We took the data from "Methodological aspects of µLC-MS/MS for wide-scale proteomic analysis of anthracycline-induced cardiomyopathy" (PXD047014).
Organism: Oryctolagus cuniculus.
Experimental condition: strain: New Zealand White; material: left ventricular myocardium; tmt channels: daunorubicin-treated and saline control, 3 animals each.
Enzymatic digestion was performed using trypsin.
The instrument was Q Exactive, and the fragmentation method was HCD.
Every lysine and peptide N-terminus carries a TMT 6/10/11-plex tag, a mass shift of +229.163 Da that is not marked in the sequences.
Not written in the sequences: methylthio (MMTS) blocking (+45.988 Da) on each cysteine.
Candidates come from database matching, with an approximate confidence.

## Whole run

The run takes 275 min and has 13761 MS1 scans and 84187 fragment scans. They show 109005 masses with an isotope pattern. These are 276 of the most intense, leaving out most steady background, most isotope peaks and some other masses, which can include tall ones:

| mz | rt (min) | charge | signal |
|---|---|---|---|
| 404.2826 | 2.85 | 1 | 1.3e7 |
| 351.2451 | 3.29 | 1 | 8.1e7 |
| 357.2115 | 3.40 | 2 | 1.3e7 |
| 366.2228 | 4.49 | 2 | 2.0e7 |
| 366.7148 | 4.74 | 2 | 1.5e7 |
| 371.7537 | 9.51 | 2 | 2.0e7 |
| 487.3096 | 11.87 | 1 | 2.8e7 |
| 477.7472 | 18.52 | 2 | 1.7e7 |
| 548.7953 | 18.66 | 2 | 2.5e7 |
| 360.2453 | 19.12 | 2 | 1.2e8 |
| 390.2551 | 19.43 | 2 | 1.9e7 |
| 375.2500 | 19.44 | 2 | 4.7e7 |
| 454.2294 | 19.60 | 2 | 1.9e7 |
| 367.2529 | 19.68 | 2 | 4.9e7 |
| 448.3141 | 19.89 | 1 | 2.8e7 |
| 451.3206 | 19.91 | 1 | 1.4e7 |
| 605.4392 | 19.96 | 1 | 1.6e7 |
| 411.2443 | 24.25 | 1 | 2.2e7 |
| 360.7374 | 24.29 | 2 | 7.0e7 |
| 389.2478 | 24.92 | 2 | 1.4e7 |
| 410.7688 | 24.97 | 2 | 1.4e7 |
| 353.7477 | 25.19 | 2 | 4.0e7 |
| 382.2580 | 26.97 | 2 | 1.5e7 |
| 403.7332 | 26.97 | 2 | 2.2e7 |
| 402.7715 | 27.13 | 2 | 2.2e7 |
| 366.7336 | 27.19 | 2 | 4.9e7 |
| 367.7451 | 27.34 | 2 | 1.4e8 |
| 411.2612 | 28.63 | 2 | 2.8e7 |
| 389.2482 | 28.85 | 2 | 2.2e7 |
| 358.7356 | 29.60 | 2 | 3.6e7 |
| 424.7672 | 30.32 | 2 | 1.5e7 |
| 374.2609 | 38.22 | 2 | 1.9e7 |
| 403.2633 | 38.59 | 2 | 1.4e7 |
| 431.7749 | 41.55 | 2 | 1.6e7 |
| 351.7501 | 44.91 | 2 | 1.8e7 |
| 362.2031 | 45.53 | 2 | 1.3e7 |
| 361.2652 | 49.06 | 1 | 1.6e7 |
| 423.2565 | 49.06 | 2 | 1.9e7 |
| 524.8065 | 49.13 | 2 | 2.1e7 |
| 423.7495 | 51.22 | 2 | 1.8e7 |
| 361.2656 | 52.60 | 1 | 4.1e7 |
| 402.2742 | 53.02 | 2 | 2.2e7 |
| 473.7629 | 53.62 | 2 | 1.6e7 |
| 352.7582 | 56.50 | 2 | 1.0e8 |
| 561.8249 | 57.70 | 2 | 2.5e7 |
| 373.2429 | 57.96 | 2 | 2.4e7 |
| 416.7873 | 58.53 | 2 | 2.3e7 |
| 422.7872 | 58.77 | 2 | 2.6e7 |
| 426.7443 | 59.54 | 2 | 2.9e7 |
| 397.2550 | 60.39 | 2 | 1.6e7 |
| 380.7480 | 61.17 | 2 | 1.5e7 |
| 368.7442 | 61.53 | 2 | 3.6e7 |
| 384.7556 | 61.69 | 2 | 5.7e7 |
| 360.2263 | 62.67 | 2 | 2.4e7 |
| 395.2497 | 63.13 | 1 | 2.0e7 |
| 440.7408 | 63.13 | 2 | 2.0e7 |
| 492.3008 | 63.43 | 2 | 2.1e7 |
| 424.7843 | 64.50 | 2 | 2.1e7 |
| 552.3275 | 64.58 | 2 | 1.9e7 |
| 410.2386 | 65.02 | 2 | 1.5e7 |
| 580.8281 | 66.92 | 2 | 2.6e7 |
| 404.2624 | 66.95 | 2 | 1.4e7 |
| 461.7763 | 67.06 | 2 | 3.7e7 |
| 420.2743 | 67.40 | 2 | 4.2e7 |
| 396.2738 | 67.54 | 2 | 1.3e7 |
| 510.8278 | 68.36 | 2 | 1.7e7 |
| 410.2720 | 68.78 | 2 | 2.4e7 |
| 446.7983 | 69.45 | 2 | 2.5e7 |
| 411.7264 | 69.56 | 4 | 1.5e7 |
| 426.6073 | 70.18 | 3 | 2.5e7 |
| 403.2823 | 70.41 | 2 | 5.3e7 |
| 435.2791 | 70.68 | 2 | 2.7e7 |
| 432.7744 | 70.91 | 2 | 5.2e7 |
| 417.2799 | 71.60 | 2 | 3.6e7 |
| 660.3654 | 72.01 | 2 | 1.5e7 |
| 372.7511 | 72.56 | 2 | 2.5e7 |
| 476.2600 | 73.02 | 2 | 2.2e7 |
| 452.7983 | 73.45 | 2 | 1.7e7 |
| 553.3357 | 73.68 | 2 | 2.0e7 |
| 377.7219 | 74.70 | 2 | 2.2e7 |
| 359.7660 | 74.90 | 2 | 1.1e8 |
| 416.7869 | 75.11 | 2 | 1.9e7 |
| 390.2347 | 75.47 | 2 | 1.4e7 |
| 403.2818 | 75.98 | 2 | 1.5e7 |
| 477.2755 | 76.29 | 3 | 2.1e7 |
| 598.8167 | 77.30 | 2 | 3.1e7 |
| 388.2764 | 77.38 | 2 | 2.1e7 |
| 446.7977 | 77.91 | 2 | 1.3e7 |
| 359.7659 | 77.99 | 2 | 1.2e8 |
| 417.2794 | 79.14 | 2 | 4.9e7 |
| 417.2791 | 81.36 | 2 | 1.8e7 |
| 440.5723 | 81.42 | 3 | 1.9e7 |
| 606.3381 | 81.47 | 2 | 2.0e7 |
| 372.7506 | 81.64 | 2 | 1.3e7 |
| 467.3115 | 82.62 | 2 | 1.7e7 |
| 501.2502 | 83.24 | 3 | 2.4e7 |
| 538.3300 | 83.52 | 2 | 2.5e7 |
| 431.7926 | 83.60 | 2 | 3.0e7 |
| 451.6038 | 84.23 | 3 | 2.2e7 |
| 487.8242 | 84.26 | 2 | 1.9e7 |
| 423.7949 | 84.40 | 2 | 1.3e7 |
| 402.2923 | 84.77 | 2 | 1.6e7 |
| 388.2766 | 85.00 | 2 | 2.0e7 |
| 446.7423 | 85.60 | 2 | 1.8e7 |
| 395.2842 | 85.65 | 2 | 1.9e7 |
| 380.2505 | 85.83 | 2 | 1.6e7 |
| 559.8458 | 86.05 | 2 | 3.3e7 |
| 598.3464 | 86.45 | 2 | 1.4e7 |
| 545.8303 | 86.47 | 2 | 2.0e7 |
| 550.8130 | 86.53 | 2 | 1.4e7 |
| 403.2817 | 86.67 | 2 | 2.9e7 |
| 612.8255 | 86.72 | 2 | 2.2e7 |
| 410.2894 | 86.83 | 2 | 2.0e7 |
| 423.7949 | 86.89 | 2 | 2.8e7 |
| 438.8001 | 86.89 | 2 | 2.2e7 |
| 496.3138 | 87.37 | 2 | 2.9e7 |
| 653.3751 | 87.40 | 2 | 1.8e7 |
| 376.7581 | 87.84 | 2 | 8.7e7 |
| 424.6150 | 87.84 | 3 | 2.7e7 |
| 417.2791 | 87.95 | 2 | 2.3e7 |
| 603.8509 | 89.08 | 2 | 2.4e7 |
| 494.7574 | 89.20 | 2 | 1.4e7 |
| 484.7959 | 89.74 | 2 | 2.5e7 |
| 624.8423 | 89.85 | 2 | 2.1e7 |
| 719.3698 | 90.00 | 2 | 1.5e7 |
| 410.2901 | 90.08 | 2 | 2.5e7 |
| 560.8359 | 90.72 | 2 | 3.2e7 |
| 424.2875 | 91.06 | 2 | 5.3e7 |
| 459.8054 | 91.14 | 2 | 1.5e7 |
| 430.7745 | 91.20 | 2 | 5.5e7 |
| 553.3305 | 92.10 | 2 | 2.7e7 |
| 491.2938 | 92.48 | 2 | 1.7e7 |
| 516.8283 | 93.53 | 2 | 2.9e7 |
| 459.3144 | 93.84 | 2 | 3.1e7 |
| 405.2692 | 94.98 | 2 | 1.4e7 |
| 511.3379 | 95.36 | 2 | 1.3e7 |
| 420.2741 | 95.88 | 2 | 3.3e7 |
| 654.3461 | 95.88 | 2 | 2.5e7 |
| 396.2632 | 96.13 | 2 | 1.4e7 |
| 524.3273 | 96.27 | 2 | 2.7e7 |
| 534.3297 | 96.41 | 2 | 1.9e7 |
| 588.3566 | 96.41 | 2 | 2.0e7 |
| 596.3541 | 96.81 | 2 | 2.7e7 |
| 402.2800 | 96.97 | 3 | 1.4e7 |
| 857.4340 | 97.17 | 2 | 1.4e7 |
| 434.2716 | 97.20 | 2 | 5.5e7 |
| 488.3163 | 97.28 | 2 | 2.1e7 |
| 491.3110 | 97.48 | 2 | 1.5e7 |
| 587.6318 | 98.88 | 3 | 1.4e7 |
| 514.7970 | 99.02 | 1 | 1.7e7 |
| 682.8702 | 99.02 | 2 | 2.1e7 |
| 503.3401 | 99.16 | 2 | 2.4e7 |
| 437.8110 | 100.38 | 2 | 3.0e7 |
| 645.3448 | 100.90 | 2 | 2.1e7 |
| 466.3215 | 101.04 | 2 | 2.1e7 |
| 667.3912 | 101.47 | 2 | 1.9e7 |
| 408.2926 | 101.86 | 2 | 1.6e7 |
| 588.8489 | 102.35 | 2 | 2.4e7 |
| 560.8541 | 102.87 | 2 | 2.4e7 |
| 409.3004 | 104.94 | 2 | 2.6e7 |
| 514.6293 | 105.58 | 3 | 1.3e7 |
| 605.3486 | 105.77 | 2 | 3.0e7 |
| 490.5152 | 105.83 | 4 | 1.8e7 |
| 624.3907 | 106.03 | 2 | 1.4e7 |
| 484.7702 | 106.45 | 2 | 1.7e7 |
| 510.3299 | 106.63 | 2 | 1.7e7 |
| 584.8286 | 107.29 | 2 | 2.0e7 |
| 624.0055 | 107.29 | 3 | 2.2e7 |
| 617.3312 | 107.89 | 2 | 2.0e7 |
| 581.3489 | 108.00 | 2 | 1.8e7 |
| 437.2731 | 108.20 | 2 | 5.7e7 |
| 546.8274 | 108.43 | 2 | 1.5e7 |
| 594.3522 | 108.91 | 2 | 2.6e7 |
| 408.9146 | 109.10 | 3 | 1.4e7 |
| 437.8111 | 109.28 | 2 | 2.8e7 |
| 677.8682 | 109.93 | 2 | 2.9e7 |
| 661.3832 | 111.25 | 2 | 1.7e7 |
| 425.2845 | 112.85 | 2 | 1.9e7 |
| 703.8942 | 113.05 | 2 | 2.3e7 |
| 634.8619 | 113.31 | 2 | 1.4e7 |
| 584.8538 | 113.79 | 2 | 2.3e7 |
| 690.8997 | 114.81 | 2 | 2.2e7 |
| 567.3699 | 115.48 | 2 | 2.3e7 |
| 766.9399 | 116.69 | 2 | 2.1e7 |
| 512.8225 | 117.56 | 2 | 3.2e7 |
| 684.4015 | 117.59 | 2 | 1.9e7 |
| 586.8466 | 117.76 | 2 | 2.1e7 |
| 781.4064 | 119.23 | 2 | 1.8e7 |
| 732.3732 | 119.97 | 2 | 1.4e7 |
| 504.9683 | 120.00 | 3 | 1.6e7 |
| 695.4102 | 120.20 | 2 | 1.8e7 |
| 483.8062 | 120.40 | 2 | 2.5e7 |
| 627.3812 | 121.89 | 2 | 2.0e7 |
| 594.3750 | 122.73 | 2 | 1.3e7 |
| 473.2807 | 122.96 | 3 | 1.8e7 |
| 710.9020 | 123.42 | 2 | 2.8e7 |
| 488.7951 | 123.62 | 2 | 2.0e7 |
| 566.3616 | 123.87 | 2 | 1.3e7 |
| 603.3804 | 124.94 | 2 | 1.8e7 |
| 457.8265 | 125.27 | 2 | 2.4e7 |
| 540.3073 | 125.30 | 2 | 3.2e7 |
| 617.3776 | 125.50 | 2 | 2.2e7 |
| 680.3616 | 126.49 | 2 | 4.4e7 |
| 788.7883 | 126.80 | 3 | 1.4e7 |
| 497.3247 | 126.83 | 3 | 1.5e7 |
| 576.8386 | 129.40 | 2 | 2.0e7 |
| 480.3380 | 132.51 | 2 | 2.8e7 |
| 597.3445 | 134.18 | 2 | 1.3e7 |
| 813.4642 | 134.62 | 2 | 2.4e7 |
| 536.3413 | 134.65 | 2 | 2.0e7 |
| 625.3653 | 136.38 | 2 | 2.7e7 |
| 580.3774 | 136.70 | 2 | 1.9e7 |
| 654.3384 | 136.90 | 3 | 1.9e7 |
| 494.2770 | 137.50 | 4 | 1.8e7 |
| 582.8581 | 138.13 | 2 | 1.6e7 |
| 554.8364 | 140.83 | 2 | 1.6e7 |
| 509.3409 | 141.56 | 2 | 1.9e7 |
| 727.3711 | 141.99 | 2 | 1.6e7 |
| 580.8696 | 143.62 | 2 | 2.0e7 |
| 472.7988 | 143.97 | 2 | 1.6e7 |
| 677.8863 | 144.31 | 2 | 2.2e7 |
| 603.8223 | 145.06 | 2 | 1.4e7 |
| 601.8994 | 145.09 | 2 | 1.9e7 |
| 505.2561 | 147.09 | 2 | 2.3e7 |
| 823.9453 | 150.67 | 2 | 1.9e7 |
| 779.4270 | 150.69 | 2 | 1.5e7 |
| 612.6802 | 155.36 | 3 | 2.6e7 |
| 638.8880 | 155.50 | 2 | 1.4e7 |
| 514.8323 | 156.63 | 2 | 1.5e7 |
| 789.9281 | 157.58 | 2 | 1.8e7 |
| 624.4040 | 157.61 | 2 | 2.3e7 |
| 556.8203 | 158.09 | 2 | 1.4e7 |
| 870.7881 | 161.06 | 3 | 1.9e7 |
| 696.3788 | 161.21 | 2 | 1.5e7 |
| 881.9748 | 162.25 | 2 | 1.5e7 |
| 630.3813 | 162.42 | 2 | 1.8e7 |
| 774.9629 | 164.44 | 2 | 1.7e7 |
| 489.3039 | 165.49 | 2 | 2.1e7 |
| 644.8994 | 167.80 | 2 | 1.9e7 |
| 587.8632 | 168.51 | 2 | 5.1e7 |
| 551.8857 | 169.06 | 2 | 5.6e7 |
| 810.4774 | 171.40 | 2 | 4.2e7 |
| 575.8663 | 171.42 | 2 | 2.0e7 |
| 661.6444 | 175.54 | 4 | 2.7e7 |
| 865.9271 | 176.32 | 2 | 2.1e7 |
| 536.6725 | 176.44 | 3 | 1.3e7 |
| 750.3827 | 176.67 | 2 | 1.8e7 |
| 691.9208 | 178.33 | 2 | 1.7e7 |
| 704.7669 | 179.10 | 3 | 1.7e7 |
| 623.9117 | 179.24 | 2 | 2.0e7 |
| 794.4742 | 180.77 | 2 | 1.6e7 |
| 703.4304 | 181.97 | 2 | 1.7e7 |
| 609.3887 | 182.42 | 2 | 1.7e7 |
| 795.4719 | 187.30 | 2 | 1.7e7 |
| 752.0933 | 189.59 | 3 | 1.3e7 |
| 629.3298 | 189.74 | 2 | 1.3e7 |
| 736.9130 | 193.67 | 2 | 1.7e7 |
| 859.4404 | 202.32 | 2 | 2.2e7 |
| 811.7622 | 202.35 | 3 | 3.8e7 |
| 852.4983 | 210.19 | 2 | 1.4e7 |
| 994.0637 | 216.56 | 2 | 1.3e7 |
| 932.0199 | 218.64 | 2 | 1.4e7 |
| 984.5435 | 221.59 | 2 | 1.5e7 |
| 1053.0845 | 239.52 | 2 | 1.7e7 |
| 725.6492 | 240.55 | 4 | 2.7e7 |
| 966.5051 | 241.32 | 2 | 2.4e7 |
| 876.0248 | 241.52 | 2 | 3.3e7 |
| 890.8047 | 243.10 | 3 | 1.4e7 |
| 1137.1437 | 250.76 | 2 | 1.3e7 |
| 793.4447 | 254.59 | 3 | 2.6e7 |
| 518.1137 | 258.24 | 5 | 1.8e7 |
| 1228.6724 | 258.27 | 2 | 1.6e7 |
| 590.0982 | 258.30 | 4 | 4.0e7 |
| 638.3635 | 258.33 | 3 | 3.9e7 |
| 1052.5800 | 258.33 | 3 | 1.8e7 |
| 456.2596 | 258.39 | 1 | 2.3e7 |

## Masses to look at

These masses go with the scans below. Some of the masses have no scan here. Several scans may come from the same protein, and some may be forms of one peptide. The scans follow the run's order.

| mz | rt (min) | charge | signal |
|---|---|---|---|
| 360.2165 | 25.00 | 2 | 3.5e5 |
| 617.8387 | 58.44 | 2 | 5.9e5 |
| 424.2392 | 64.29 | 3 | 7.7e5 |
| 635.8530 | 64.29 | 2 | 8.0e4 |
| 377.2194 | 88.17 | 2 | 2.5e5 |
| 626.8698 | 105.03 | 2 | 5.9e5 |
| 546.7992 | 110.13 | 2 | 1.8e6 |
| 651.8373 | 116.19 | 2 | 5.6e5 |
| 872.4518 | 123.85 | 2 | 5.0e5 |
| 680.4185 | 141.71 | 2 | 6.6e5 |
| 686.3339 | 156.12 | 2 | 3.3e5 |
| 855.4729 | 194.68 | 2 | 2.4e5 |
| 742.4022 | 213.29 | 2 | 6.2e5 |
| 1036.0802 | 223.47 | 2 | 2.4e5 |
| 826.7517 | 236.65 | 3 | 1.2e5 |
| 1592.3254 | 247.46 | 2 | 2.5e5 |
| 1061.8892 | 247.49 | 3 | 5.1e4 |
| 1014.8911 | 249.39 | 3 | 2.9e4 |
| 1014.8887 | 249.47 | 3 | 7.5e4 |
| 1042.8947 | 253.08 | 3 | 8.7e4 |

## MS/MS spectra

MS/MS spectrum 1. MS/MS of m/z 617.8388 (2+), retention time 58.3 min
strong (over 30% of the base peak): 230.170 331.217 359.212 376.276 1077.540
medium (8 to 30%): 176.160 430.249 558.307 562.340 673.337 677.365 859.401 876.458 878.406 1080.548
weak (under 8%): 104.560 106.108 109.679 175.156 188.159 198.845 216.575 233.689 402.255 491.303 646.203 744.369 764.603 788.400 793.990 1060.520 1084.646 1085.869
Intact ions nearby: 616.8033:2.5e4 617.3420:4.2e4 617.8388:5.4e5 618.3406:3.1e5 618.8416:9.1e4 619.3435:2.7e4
Peptide call: EAQDADK
Assignment confidence: 99%
Other candidates: none found
Marked peaks: 230.170 (intact tag); 331.217 (a(1)+); 359.212 (b(1)+); 376.276 (y(1)+); 402.255 (a(2)+); 430.249 (b(2)+); 491.303 (y(2)+); 558.307 (b(3)+); 562.340 (y(3)+); 673.337 (b(4)+); 677.365 (y(4)+); 744.369 (b(5)+); 788.400 (y(5)-NH3+); 859.401 (b(6)+); 876.458 (y(6)+)

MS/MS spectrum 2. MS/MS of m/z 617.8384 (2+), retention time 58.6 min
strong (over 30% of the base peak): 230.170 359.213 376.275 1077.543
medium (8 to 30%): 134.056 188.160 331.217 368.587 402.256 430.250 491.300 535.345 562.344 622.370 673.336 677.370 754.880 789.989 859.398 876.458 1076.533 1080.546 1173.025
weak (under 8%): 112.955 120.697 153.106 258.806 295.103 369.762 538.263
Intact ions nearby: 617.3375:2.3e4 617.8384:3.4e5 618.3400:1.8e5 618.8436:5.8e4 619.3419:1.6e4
The same precursor as scan 1 and at about the same time. Recurring here: scan 1's b(2)+, b(4)+, b(6)+, y(1)+, y(2)+, y(3)+, y(4)+ and y(6)+.
Peptide call: EAQDADK
Assignment confidence: 99%
Other candidates: none found
Marked peaks: 230.170 (intact tag); 331.217 (a(1)+); 359.213 (b(1)+); 376.275 (y(1)+); 402.256 (a(2)+); 430.250 (b(2)+); 491.300 (y(2)+); 562.344 (y(3)+); 673.336 (b(4)+); 677.370 (y(4)+); 859.398 (b(6)+); 876.458 (y(6)+)

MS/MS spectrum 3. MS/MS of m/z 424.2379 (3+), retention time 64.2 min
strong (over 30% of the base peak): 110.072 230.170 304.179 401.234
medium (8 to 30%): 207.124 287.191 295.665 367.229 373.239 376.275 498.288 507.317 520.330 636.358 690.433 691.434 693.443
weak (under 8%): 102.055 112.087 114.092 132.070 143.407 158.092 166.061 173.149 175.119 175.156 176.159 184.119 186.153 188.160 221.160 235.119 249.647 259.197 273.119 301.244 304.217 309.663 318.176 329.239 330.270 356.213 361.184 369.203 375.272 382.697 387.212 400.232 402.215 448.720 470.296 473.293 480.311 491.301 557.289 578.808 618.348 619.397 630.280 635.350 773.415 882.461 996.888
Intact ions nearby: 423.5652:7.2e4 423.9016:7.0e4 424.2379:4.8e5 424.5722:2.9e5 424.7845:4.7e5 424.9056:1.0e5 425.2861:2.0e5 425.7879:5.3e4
Peptide call: GNPHEMK
Assignment confidence: 99%
Other candidates: none found
Marked peaks: 102.055 (E immonium); 110.072 (H immonium); 207.124 (PH-CO internal); 230.170 (intact tag); 235.119 (PH internal); 259.197 (a(1)+); 287.191 (b(1)+); 309.663 (b(4)-NH3++); 318.176 (b(4)++); 373.239 (a(2)+); 376.275 (y(1)+); 382.697 (b(5)++); 387.212 (y(4)++); 401.234 (b(2)+); 470.296 (a(3)+); 498.288 (b(3)+); 507.317 (y(2)+); 618.348 (y(3)-H2O+); 635.350 (b(4)+); 636.358 (y(3)+); 773.415 (y(4)+)

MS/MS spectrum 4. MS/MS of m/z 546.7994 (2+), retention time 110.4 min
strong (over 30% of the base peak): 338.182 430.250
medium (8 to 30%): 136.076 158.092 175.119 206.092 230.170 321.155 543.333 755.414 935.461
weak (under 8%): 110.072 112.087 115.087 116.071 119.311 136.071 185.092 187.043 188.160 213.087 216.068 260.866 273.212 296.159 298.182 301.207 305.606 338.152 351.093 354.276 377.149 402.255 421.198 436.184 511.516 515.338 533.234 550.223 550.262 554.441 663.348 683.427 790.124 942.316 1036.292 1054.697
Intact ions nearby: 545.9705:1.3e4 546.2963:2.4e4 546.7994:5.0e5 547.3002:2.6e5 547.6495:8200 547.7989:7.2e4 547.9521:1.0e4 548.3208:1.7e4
Peptide call: AELPDYR
Assignment confidence: 98%
Other candidates: none found
Marked peaks: 112.087 (R-NH3 immonium); 136.076 (Y immonium); 158.092 (y(1)-NH3+); 175.119 (y(1)+); 185.092 (PD-CO internal); 213.087 (PD internal); 230.170 (intact tag); 273.212 (a(1)+); 301.207 (b(1)+); 321.155 (y(2)-NH3+); 338.182 (y(2)+); 402.255 (a(2)+); 430.250 (b(2)+); 436.184 (y(3)-NH3+); 515.338 (a(3)+); 533.234 (y(4)-NH3+); 543.333 (b(3)+); 550.262 (y(4)+); 663.348 (y(5)+); 755.414 (b(5)+)

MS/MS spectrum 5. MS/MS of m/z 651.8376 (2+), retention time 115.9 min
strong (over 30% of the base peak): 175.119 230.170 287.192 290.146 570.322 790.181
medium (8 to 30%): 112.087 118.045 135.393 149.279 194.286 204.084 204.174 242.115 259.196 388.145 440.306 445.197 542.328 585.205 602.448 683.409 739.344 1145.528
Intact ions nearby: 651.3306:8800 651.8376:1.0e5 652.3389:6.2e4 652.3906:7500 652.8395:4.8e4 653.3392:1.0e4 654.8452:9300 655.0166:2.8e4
Peptide call: GPWLSQDDR
Assignment confidence: 99%
Other candidates: none found
Marked peaks: 112.087 (R-NH3 immonium); 175.119 (y(1)+); 230.170 (intact tag); 259.196 (a(1)+); 287.192 (b(1)+); 290.146 (y(2)+); 388.145 (y(3)-NH3+); 542.328 (a(3)+); 570.322 (b(3)+); 683.409 (b(4)+)

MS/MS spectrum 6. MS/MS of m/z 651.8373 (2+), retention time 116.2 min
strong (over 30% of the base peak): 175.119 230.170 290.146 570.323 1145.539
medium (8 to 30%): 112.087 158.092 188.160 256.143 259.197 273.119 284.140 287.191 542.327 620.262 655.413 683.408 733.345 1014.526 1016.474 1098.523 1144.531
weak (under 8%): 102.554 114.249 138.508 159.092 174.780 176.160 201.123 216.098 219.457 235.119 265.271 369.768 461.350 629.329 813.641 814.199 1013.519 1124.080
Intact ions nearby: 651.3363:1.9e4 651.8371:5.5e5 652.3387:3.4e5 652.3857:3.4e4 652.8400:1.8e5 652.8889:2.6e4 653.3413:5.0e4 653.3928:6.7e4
Same precursor as scan 5 and at about the same time. The peaks in common include that scan's b(1)+, b(3)+, b(4)+, y(1)+ and y(2)+.
Peptide call: GPWLSQDDR
Assignment confidence: 99%
Other candidates: none found
Marked peaks: 112.087 (R-NH3 immonium); 158.092 (y(1)-NH3+); 159.092 (W immonium); 175.119 (y(1)+); 201.123 (LS internal); 216.098 (SQ internal); 230.170 (intact tag); 256.143 (PW-CO internal); 259.197 (a(1)+); 273.119 (y(2)-NH3+); 284.140 (PW internal); 287.191 (b(1)+); 290.146 (y(2)+); 542.327 (a(3)+); 570.323 (b(3)+); 620.262 (y(5)+); 655.413 (a(4)+); 683.408 (b(4)+); 733.345 (y(6)+); 1013.519 (b(7)+); 1014.526 (b(7)+ M+1); 1016.474 (y(8)+)

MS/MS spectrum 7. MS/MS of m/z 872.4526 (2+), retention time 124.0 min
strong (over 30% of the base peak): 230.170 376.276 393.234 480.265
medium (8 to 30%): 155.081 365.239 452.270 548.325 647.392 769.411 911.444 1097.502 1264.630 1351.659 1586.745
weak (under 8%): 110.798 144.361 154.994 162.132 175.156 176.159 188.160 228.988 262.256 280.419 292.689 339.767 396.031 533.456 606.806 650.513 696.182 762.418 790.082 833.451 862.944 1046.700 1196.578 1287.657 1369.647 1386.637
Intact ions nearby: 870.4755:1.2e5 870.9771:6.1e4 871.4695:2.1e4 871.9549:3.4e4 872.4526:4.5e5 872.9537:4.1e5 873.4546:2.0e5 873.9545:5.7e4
Peptide call: YSPGYNADVGDK
Assignment confidence: 99%
Other candidates: none found
Marked peaks: 155.081 (PG internal); 230.170 (intact tag); 365.239 (a(1)+); 376.276 (y(1)+); 393.234 (b(1)+); 452.270 (a(2)+); 480.265 (b(2)+); 548.325 (y(3)+); 647.392 (y(4)+); 762.418 (y(5)+); 833.451 (y(6)+); 911.444 (b(6)+); 1097.502 (b(8)+); 1196.578 (b(9)+); 1264.630 (y(10)+); 1351.659 (y(11)+)

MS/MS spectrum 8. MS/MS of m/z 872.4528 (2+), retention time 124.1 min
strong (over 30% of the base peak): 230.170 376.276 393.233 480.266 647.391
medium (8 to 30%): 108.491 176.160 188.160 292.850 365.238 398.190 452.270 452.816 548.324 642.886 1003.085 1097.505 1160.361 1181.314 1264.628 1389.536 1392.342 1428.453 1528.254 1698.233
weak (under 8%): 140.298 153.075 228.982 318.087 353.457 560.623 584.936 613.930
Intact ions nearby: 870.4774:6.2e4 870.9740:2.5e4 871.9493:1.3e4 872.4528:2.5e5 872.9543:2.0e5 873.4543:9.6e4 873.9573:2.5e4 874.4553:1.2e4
The same precursor as scan 7 and at about the same time. Shared peaks include that scan's b(1)+, b(2)+, b(8)+, y(1)+, y(3)+, y(4)+ and y(10)+.
Peptide call: YSPGYNADVGDK
Assignment confidence: 90%
Other candidates: none found
Marked peaks: 230.170 (intact tag); 365.238 (a(1)+); 376.276 (y(1)+); 393.233 (b(1)+); 452.270 (a(2)+); 480.266 (b(2)+); 548.324 (y(3)+); 647.391 (y(4)+); 1097.505 (b(8)+); 1264.628 (y(10)+)

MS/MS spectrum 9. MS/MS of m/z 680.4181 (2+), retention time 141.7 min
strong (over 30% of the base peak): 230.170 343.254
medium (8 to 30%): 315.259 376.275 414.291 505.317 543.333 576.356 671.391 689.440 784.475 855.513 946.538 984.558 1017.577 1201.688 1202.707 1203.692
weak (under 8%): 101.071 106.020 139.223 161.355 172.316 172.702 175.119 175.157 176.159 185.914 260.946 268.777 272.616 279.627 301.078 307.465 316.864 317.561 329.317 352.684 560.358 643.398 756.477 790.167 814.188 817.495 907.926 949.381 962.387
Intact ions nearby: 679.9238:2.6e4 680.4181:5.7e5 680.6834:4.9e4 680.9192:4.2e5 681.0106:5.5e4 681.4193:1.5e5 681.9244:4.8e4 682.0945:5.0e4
Peptide call: LAEQIAEK
Assignment confidence: 98%
Other candidates: none found
Marked peaks: 101.071 (Q immonium); 230.170 (intact tag); 315.259 (a(1)+); 343.254 (b(1)+); 376.275 (y(1)+); 414.291 (b(2)+); 505.317 (y(2)+); 543.333 (b(3)+); 576.356 (y(3)+); 643.398 (a(4)+); 671.391 (b(4)+); 689.440 (y(4)+); 756.477 (a(5)+); 784.475 (b(5)+); 817.495 (y(5)+); 855.513 (b(6)+); 946.538 (y(6)+); 984.558 (b(7)+); 1017.577 (y(7)+)

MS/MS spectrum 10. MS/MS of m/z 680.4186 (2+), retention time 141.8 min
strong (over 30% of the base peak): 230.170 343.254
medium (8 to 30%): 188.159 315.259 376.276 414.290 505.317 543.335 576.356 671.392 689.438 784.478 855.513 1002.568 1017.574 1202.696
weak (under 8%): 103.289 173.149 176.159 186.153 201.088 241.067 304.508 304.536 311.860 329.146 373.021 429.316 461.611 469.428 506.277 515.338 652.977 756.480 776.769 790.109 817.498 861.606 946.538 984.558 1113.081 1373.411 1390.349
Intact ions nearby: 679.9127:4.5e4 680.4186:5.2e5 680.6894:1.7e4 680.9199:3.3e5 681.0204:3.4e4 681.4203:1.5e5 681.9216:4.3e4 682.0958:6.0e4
The same precursor as scan 9 and at about the same time. The peaks in common include scan 9's b(7)+, y(1)+, y(2)+, y(3)+, y(4)+, y(5)+, y(6)+ and y(7)+.
Peptide call: LAEQIAEK
Assignment confidence: 98%
Other candidates: none found
Marked peaks: 201.088 (AE internal); 230.170 (intact tag); 315.259 (a(1)+); 329.146 (AEQ internal); 343.254 (b(1)+); 376.276 (y(1)+); 414.290 (b(2)+); 505.317 (y(2)+); 515.338 (a(3)+); 543.335 (b(3)+); 576.356 (y(3)+); 671.392 (b(4)+); 689.438 (y(4)+); 756.480 (a(5)+); 784.478 (b(5)+); 817.498 (y(5)+); 855.513 (b(6)+); 946.538 (y(6)+); 984.558 (b(7)+); 1017.574 (y(7)+)

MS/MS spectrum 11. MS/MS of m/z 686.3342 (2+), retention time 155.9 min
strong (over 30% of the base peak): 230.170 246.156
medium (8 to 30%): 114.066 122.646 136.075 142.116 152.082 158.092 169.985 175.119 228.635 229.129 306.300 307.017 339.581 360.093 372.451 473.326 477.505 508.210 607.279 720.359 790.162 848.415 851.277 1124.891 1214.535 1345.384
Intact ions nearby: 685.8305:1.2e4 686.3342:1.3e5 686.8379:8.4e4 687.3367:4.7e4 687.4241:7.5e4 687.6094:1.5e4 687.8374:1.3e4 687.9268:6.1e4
Peptide call: CEVLQYDAR
Assignment confidence: 99%
Other candidates: none found
Marked peaks: 136.075 (Y immonium); 158.092 (y(1)-NH3+); 175.119 (y(1)+); 229.129 (y(2)-NH3+); 230.170 (intact tag); 246.156 (y(2)+); 508.210 (b(2)+); 607.279 (b(3)+); 720.359 (b(4)+); 848.415 (b(5)+)

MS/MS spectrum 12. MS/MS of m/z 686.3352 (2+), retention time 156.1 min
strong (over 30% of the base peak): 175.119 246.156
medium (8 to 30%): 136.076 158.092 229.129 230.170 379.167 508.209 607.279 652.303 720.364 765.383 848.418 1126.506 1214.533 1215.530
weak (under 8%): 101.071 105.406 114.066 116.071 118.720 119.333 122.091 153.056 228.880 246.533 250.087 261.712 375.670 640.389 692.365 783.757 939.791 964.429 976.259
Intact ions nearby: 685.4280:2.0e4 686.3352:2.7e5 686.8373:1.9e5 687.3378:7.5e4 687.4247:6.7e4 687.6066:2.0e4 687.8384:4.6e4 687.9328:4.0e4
Same precursor as scan 11 and at about the same time. Shared peaks include scan 11's b(2)+, b(3)+, b(4)+, b(5)+, y(1)+ and y(2)+.
Peptide call: CEVLQYDAR
Assignment confidence: 99%
Other candidates: none found
Marked peaks: 101.071 (Q immonium); 136.076 (Y immonium); 158.092 (y(1)-NH3+); 175.119 (y(1)+); 229.129 (y(2)-NH3+); 230.170 (intact tag); 246.156 (y(2)+); 379.167 (b(1)+); 508.209 (b(2)+); 607.279 (b(3)+); 652.303 (y(5)+); 692.365 (a(4)+); 720.364 (b(4)+); 765.383 (y(6)+); 848.418 (b(5)+); 1126.506 (b(7)+)

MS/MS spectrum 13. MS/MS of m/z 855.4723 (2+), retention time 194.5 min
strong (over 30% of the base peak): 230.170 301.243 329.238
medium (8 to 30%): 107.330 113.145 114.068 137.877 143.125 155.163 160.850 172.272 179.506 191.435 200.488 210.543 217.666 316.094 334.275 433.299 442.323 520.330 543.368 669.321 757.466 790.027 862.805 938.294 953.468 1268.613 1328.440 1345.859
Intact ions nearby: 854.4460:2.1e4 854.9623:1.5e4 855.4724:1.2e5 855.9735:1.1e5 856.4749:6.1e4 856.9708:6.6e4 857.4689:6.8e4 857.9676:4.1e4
Peptide call: VITVDGNICSGK
Assignment confidence: 99%
Other candidates: none found
Marked peaks: 230.170 (intact tag); 301.243 (a(1)+); 329.238 (b(1)+); 433.299 (y(2)+); 442.323 (b(2)+); 520.330 (y(3)+); 543.368 (b(3)+); 669.321 (y(4)+); 757.466 (b(5)+); 953.468 (y(7)+); 1268.613 (y(10)+)

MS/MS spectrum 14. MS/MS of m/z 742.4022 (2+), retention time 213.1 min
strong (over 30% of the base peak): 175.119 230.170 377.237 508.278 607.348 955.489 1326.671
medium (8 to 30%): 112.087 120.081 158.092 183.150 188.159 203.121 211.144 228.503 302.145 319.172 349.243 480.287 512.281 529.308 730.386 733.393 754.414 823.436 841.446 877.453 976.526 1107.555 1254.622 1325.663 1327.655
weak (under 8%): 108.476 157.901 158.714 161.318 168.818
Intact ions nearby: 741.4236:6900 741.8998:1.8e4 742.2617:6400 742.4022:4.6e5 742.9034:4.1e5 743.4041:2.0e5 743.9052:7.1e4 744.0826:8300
Peptide call: FMVFSNPLSGR
Assignment confidence: 99%
Other candidates: none found
Marked peaks: 112.087 (R-NH3 immonium); 120.081 (F immonium); 158.092 (y(1)-NH3+); 175.119 (y(1)+); 183.150 (PL-CO internal); 211.144 (PL internal); 230.170 (intact tag); 302.145 (y(3)-NH3+); 319.172 (y(3)+); 349.243 (a(1)+); 377.237 (b(1)+); 480.287 (a(2)+); 508.278 (b(2)+); 512.281 (y(5)-NH3+); 529.308 (y(5)+); 607.348 (b(3)+); 730.386 (y(7)+); 733.393 (precursor-H2O++); 754.414 (b(4)+); 823.436 (b(5)-H2O+); 841.446 (b(5)+); 877.453 (y(8)+); 955.489 (b(6)+); 976.526 (y(9)+); 1107.555 (y(10)+)

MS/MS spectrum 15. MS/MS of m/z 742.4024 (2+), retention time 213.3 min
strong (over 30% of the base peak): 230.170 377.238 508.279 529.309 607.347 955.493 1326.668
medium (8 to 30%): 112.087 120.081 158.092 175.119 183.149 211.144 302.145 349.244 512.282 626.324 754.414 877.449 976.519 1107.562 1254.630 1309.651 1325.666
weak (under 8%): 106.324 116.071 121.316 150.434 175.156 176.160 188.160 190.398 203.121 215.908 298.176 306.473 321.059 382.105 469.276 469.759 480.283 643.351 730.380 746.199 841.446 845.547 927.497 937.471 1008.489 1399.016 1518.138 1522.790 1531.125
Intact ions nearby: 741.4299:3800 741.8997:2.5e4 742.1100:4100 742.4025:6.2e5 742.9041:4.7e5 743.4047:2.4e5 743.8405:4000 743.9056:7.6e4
Same precursor as scan 14 and at about the same time. The peaks in common include scan 14's b(5)+, b(6)+, y(1)+, y(5)+, y(7)+, y(8)+, y(9)+ and y(10)+.
Peptide call: FMVFSNPLSGR
Assignment confidence: 99%
Other candidates: none found
Marked peaks: 112.087 (R-NH3 immonium); 120.081 (F immonium); 158.092 (y(1)-NH3+); 175.119 (y(1)+); 183.149 (PL-CO internal); 211.144 (PL internal); 230.170 (intact tag); 298.176 (PLS internal); 302.145 (y(3)-NH3+); 349.244 (a(1)+); 377.238 (b(1)+); 480.283 (a(2)+); 508.279 (b(2)+); 512.282 (y(5)-NH3+); 529.309 (y(5)+); 607.347 (b(3)+); 626.324 (y(6)-NH3+); 643.351 (y(6)+); 730.380 (y(7)+); 754.414 (b(4)+); 841.446 (b(5)+); 877.449 (y(8)+); 927.497 (a(6)+); 937.471 (b(6)-H2O+); 955.493 (b(6)+); 976.519 (y(9)+); 1107.562 (y(10)+)

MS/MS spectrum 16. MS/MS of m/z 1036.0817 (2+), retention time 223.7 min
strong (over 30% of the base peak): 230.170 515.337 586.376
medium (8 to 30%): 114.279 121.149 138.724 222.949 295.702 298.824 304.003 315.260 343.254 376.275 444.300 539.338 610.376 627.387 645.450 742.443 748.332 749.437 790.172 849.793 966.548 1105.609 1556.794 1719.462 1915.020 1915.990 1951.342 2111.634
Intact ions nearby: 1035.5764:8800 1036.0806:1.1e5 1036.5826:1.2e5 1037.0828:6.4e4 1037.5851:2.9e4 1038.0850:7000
Peptide call: ITAAYLQDIENAYK
Assignment confidence: 99%
Other candidates: none found
Marked peaks: 230.170 (intact tag); 315.260 (a(1)+); 343.254 (b(1)+); 376.275 (y(1)+); 444.300 (b(2)+); 515.337 (b(3)+); 539.338 (y(2)+); 586.376 (b(4)+); 610.376 (y(3)+); 749.437 (b(5)+); 966.548 (y(6)+); 1105.609 (b(8)+)

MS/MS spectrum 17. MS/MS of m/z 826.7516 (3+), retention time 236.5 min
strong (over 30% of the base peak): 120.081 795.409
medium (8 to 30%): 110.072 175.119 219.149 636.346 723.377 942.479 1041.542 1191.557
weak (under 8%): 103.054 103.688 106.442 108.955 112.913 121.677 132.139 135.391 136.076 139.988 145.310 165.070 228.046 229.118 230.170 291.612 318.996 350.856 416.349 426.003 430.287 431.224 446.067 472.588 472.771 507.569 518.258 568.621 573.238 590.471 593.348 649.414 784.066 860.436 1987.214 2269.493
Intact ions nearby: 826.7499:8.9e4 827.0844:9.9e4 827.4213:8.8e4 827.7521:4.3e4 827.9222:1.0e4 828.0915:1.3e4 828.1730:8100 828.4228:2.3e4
Peptide call: SIYSDFVFVEAMHSQGYIR
Assignment confidence: 99%
Other candidates: none found
Marked peaks: 110.072 (H immonium); 120.081 (F immonium); 136.076 (Y immonium); 175.119 (y(1)+); 229.118 (VE internal); 230.170 (intact tag); 430.287 (b(2)+); 593.348 (b(3)+); 636.346 (y(5)+); 723.377 (y(6)+); 795.409 (b(5)+); 860.436 (y(7)+); 942.479 (b(6)+); 1041.542 (b(7)+); 1191.557 (y(10)+)

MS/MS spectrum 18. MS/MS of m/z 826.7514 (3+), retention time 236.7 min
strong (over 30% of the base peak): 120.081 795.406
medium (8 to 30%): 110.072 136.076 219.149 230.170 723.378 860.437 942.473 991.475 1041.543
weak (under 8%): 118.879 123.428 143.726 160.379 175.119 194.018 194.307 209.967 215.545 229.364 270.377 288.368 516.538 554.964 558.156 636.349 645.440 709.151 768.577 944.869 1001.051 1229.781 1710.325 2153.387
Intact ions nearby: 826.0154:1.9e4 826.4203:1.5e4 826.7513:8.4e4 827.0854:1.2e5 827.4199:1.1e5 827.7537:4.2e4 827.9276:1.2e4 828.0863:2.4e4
The same precursor as scan 17 and at about the same time. Shared peaks include that scan's b(5)+, b(6)+, b(7)+, y(1)+, y(5)+, y(6)+ and y(7)+.
Peptide call: SIYSDFVFVEAMHSQGYIR
Assignment confidence: 90%
Other candidates: none found
Marked peaks: 110.072 (H immonium); 120.081 (F immonium); 136.076 (Y immonium); 175.119 (y(1)+); 230.170 (intact tag); 636.349 (y(5)+); 723.378 (y(6)+); 795.406 (b(5)+); 860.437 (y(7)+); 942.473 (b(6)+); 991.475 (y(8)+); 1041.543 (b(7)+)

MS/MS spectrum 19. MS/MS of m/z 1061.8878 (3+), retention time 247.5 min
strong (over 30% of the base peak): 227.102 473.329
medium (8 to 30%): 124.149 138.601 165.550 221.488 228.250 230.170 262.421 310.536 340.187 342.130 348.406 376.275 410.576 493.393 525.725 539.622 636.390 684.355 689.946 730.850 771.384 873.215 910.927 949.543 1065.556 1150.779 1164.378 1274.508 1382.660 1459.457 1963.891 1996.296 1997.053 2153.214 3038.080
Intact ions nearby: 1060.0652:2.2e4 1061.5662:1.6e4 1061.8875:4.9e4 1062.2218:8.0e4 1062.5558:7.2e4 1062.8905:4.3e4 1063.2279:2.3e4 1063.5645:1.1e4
Peptide call: YYQSPWEQAIGDDPELLEALYPK
Assignment confidence: 90%
Other candidates: none found
Marked peaks: 230.170 (intact tag); 340.187 (PEL internal); 342.130 (DPE internal); 376.275 (y(1)+); 473.329 (y(2)+); 636.390 (y(3)+); 684.355 (b(3)+); 771.384 (b(4)+); 949.543 (y(6)+); 1065.556 (y(17)++); 1382.660 (b(9)+)

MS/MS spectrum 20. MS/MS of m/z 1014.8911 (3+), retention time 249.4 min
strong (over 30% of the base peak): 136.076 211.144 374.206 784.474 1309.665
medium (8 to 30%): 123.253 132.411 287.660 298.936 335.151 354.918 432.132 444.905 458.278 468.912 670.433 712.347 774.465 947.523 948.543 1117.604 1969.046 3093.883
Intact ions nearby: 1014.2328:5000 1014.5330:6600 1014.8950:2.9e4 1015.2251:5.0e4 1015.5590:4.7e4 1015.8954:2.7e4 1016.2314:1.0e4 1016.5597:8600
Peptide call: LDVLNYTSIPLYLPEVTIGAHQSNR
Assignment confidence: 60%
Other candidates: none found
Marked peaks: 136.076 (Y immonium); 211.144 (IP internal); 374.206 (PLY internal); 458.278 (b(2)+); 670.433 (b(4)+); 712.347 (y(6)+); 784.474 (b(5)+); 1117.604 (b(8)-H2O+)

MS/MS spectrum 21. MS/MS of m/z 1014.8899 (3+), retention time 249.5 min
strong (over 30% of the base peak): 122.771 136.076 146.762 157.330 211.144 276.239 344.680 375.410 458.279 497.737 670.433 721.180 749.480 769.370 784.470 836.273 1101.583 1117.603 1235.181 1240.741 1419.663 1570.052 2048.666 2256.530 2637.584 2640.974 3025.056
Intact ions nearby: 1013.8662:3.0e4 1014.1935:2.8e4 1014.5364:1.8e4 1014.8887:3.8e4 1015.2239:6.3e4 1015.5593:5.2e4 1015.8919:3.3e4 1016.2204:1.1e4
Peptide call: LDVLNYTSIPLYLPEVTIGAHQSNR
Assignment confidence: 60%
Other candidates: none found
Marked peaks: 136.076 (Y immonium); 458.279 (b(2)+); 670.433 (b(4)+); 769.370 (y(7)+); 784.470 (b(5)+); 1117.603 (b(8)-H2O+)

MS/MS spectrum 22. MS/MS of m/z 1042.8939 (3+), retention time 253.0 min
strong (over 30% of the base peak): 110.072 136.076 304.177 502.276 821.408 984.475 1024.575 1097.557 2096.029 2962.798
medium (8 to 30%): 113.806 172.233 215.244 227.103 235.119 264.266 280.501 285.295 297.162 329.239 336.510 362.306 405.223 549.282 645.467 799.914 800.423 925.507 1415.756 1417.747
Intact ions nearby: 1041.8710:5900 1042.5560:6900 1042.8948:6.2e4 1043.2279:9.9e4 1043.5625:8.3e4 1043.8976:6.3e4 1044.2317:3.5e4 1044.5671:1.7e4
Peptide call: VTICEYLPPHVAIYIDVPVPEIQSR
Assignment confidence: 90%
Other candidates: none found
Marked peaks: 110.072 (H immonium); 136.076 (Y immonium); 227.103 (PE internal); 235.119 (PH internal); 329.239 (b(1)+); 405.223 (PHVA internal); 502.276 (PPHVA internal); 799.914 (b(12)++); 800.423 (b(12)++ M+1); 821.408 (b(5)+); 925.507 (y(8)+); 984.475 (b(6)+); 1024.575 (y(9)+); 1097.557 (b(7)+); 1415.756 (y(12)+)

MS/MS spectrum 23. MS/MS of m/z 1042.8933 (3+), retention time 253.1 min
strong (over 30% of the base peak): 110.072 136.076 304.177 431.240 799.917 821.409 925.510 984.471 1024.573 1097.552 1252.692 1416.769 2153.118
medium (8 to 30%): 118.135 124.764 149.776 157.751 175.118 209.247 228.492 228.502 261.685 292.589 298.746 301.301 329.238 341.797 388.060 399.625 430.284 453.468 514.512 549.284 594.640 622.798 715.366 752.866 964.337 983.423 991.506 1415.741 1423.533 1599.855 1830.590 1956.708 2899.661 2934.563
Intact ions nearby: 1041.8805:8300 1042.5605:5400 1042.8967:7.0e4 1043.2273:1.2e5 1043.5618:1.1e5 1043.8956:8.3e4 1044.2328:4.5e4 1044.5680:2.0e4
Same precursor as scan 22 and at about the same time. Recurring here: that scan's b(1)+, b(5)+, b(6)+, b(7)+, b(12)++, y(8)+, y(9)+ and y(12)+.
Peptide call: VTICEYLPPHVAIYIDVPVPEIQSR
Assignment confidence: 99%
Other candidates: none found
Marked peaks: 110.072 (H immonium); 136.076 (Y immonium); 175.118 (y(1)+); 329.238 (b(1)+); 430.284 (b(2)+); 431.240 (PPHV internal); 799.917 (b(12)++); 821.409 (b(5)+); 925.510 (y(8)+); 984.471 (b(6)+); 1024.573 (y(9)+); 1097.552 (b(7)+); 1252.692 (y(11)+); 1415.741 (y(12)+); 1599.855 (y(14)+); 2934.563 (b(24)-H2O+)

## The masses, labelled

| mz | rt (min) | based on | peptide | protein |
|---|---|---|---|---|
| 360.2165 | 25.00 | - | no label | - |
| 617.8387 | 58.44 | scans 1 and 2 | EAQDADK | NDUFA10 |
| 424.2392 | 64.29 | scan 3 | GNPHEMK | NDUFA10 |
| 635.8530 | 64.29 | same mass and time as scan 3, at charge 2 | GNPHEMK | NDUFA10 |
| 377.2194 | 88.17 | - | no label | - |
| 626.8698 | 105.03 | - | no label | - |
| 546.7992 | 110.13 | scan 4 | AELPDYR | MYOZ2 |
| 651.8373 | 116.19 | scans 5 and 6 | GPWLSQDDR | NDUFA10 |
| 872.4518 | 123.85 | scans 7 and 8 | YSPGYNADVGDK | NDUFA10 |
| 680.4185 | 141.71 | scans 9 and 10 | LAEQIAEK | NDUFA10 |
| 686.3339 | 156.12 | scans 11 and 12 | CEVLQYDAR | NDUFA10 |
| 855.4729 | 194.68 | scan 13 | VITVDGNICSGK | NDUFA10 |
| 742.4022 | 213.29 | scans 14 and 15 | FMVFSNPLSGR | MYOZ2 |
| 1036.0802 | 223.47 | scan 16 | ITAAYLQDIENAYK | NDUFA10 |
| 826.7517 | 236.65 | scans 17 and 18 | SIYSDFVFVEAMHSQGYIR | NDUFA10 |
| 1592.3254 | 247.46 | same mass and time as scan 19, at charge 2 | YYQSPWEQAIGDDPELLEALYPK | MYOZ2 |
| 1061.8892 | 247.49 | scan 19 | YYQSPWEQAIGDDPELLEALYPK | MYOZ2 |
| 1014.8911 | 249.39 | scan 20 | LDVLNYTSIPLYLPEVTIGAHQSNR (uncertain) | NDUFA10, if the peptide is right |
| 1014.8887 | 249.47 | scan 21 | LDVLNYTSIPLYLPEVTIGAHQSNR (uncertain) | NDUFA10, if the peptide is right |
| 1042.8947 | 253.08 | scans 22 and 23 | VTICEYLPPHVAIYIDVPVPEIQSR | NDUFA10 |

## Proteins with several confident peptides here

- Scans 1, 2, 3, 5, 6, 7, 8, 9, 10, 11, 12, 13, 16, 17, 18, 22 and 23: 10 peptides of NADH dehydrogenase [ubiquinone] 1 alpha subcomplex subunit 10, mitochondrial (NDUFA10, A0A5F9D3C7). These scans cover residues 59-70, 73-80, 162-180, 193-217, 222-242, 253-268, 281-289 and 339-350 of its 355 residues. Scans 20 and 21 may belong here too.
- Scans 4, 14, 15 and 19: 3 peptides of Myozenin 2 (MYOZ2, G1SW85). These scans cover residues 147-169, 177-183 and 219-229 of its 264 residues.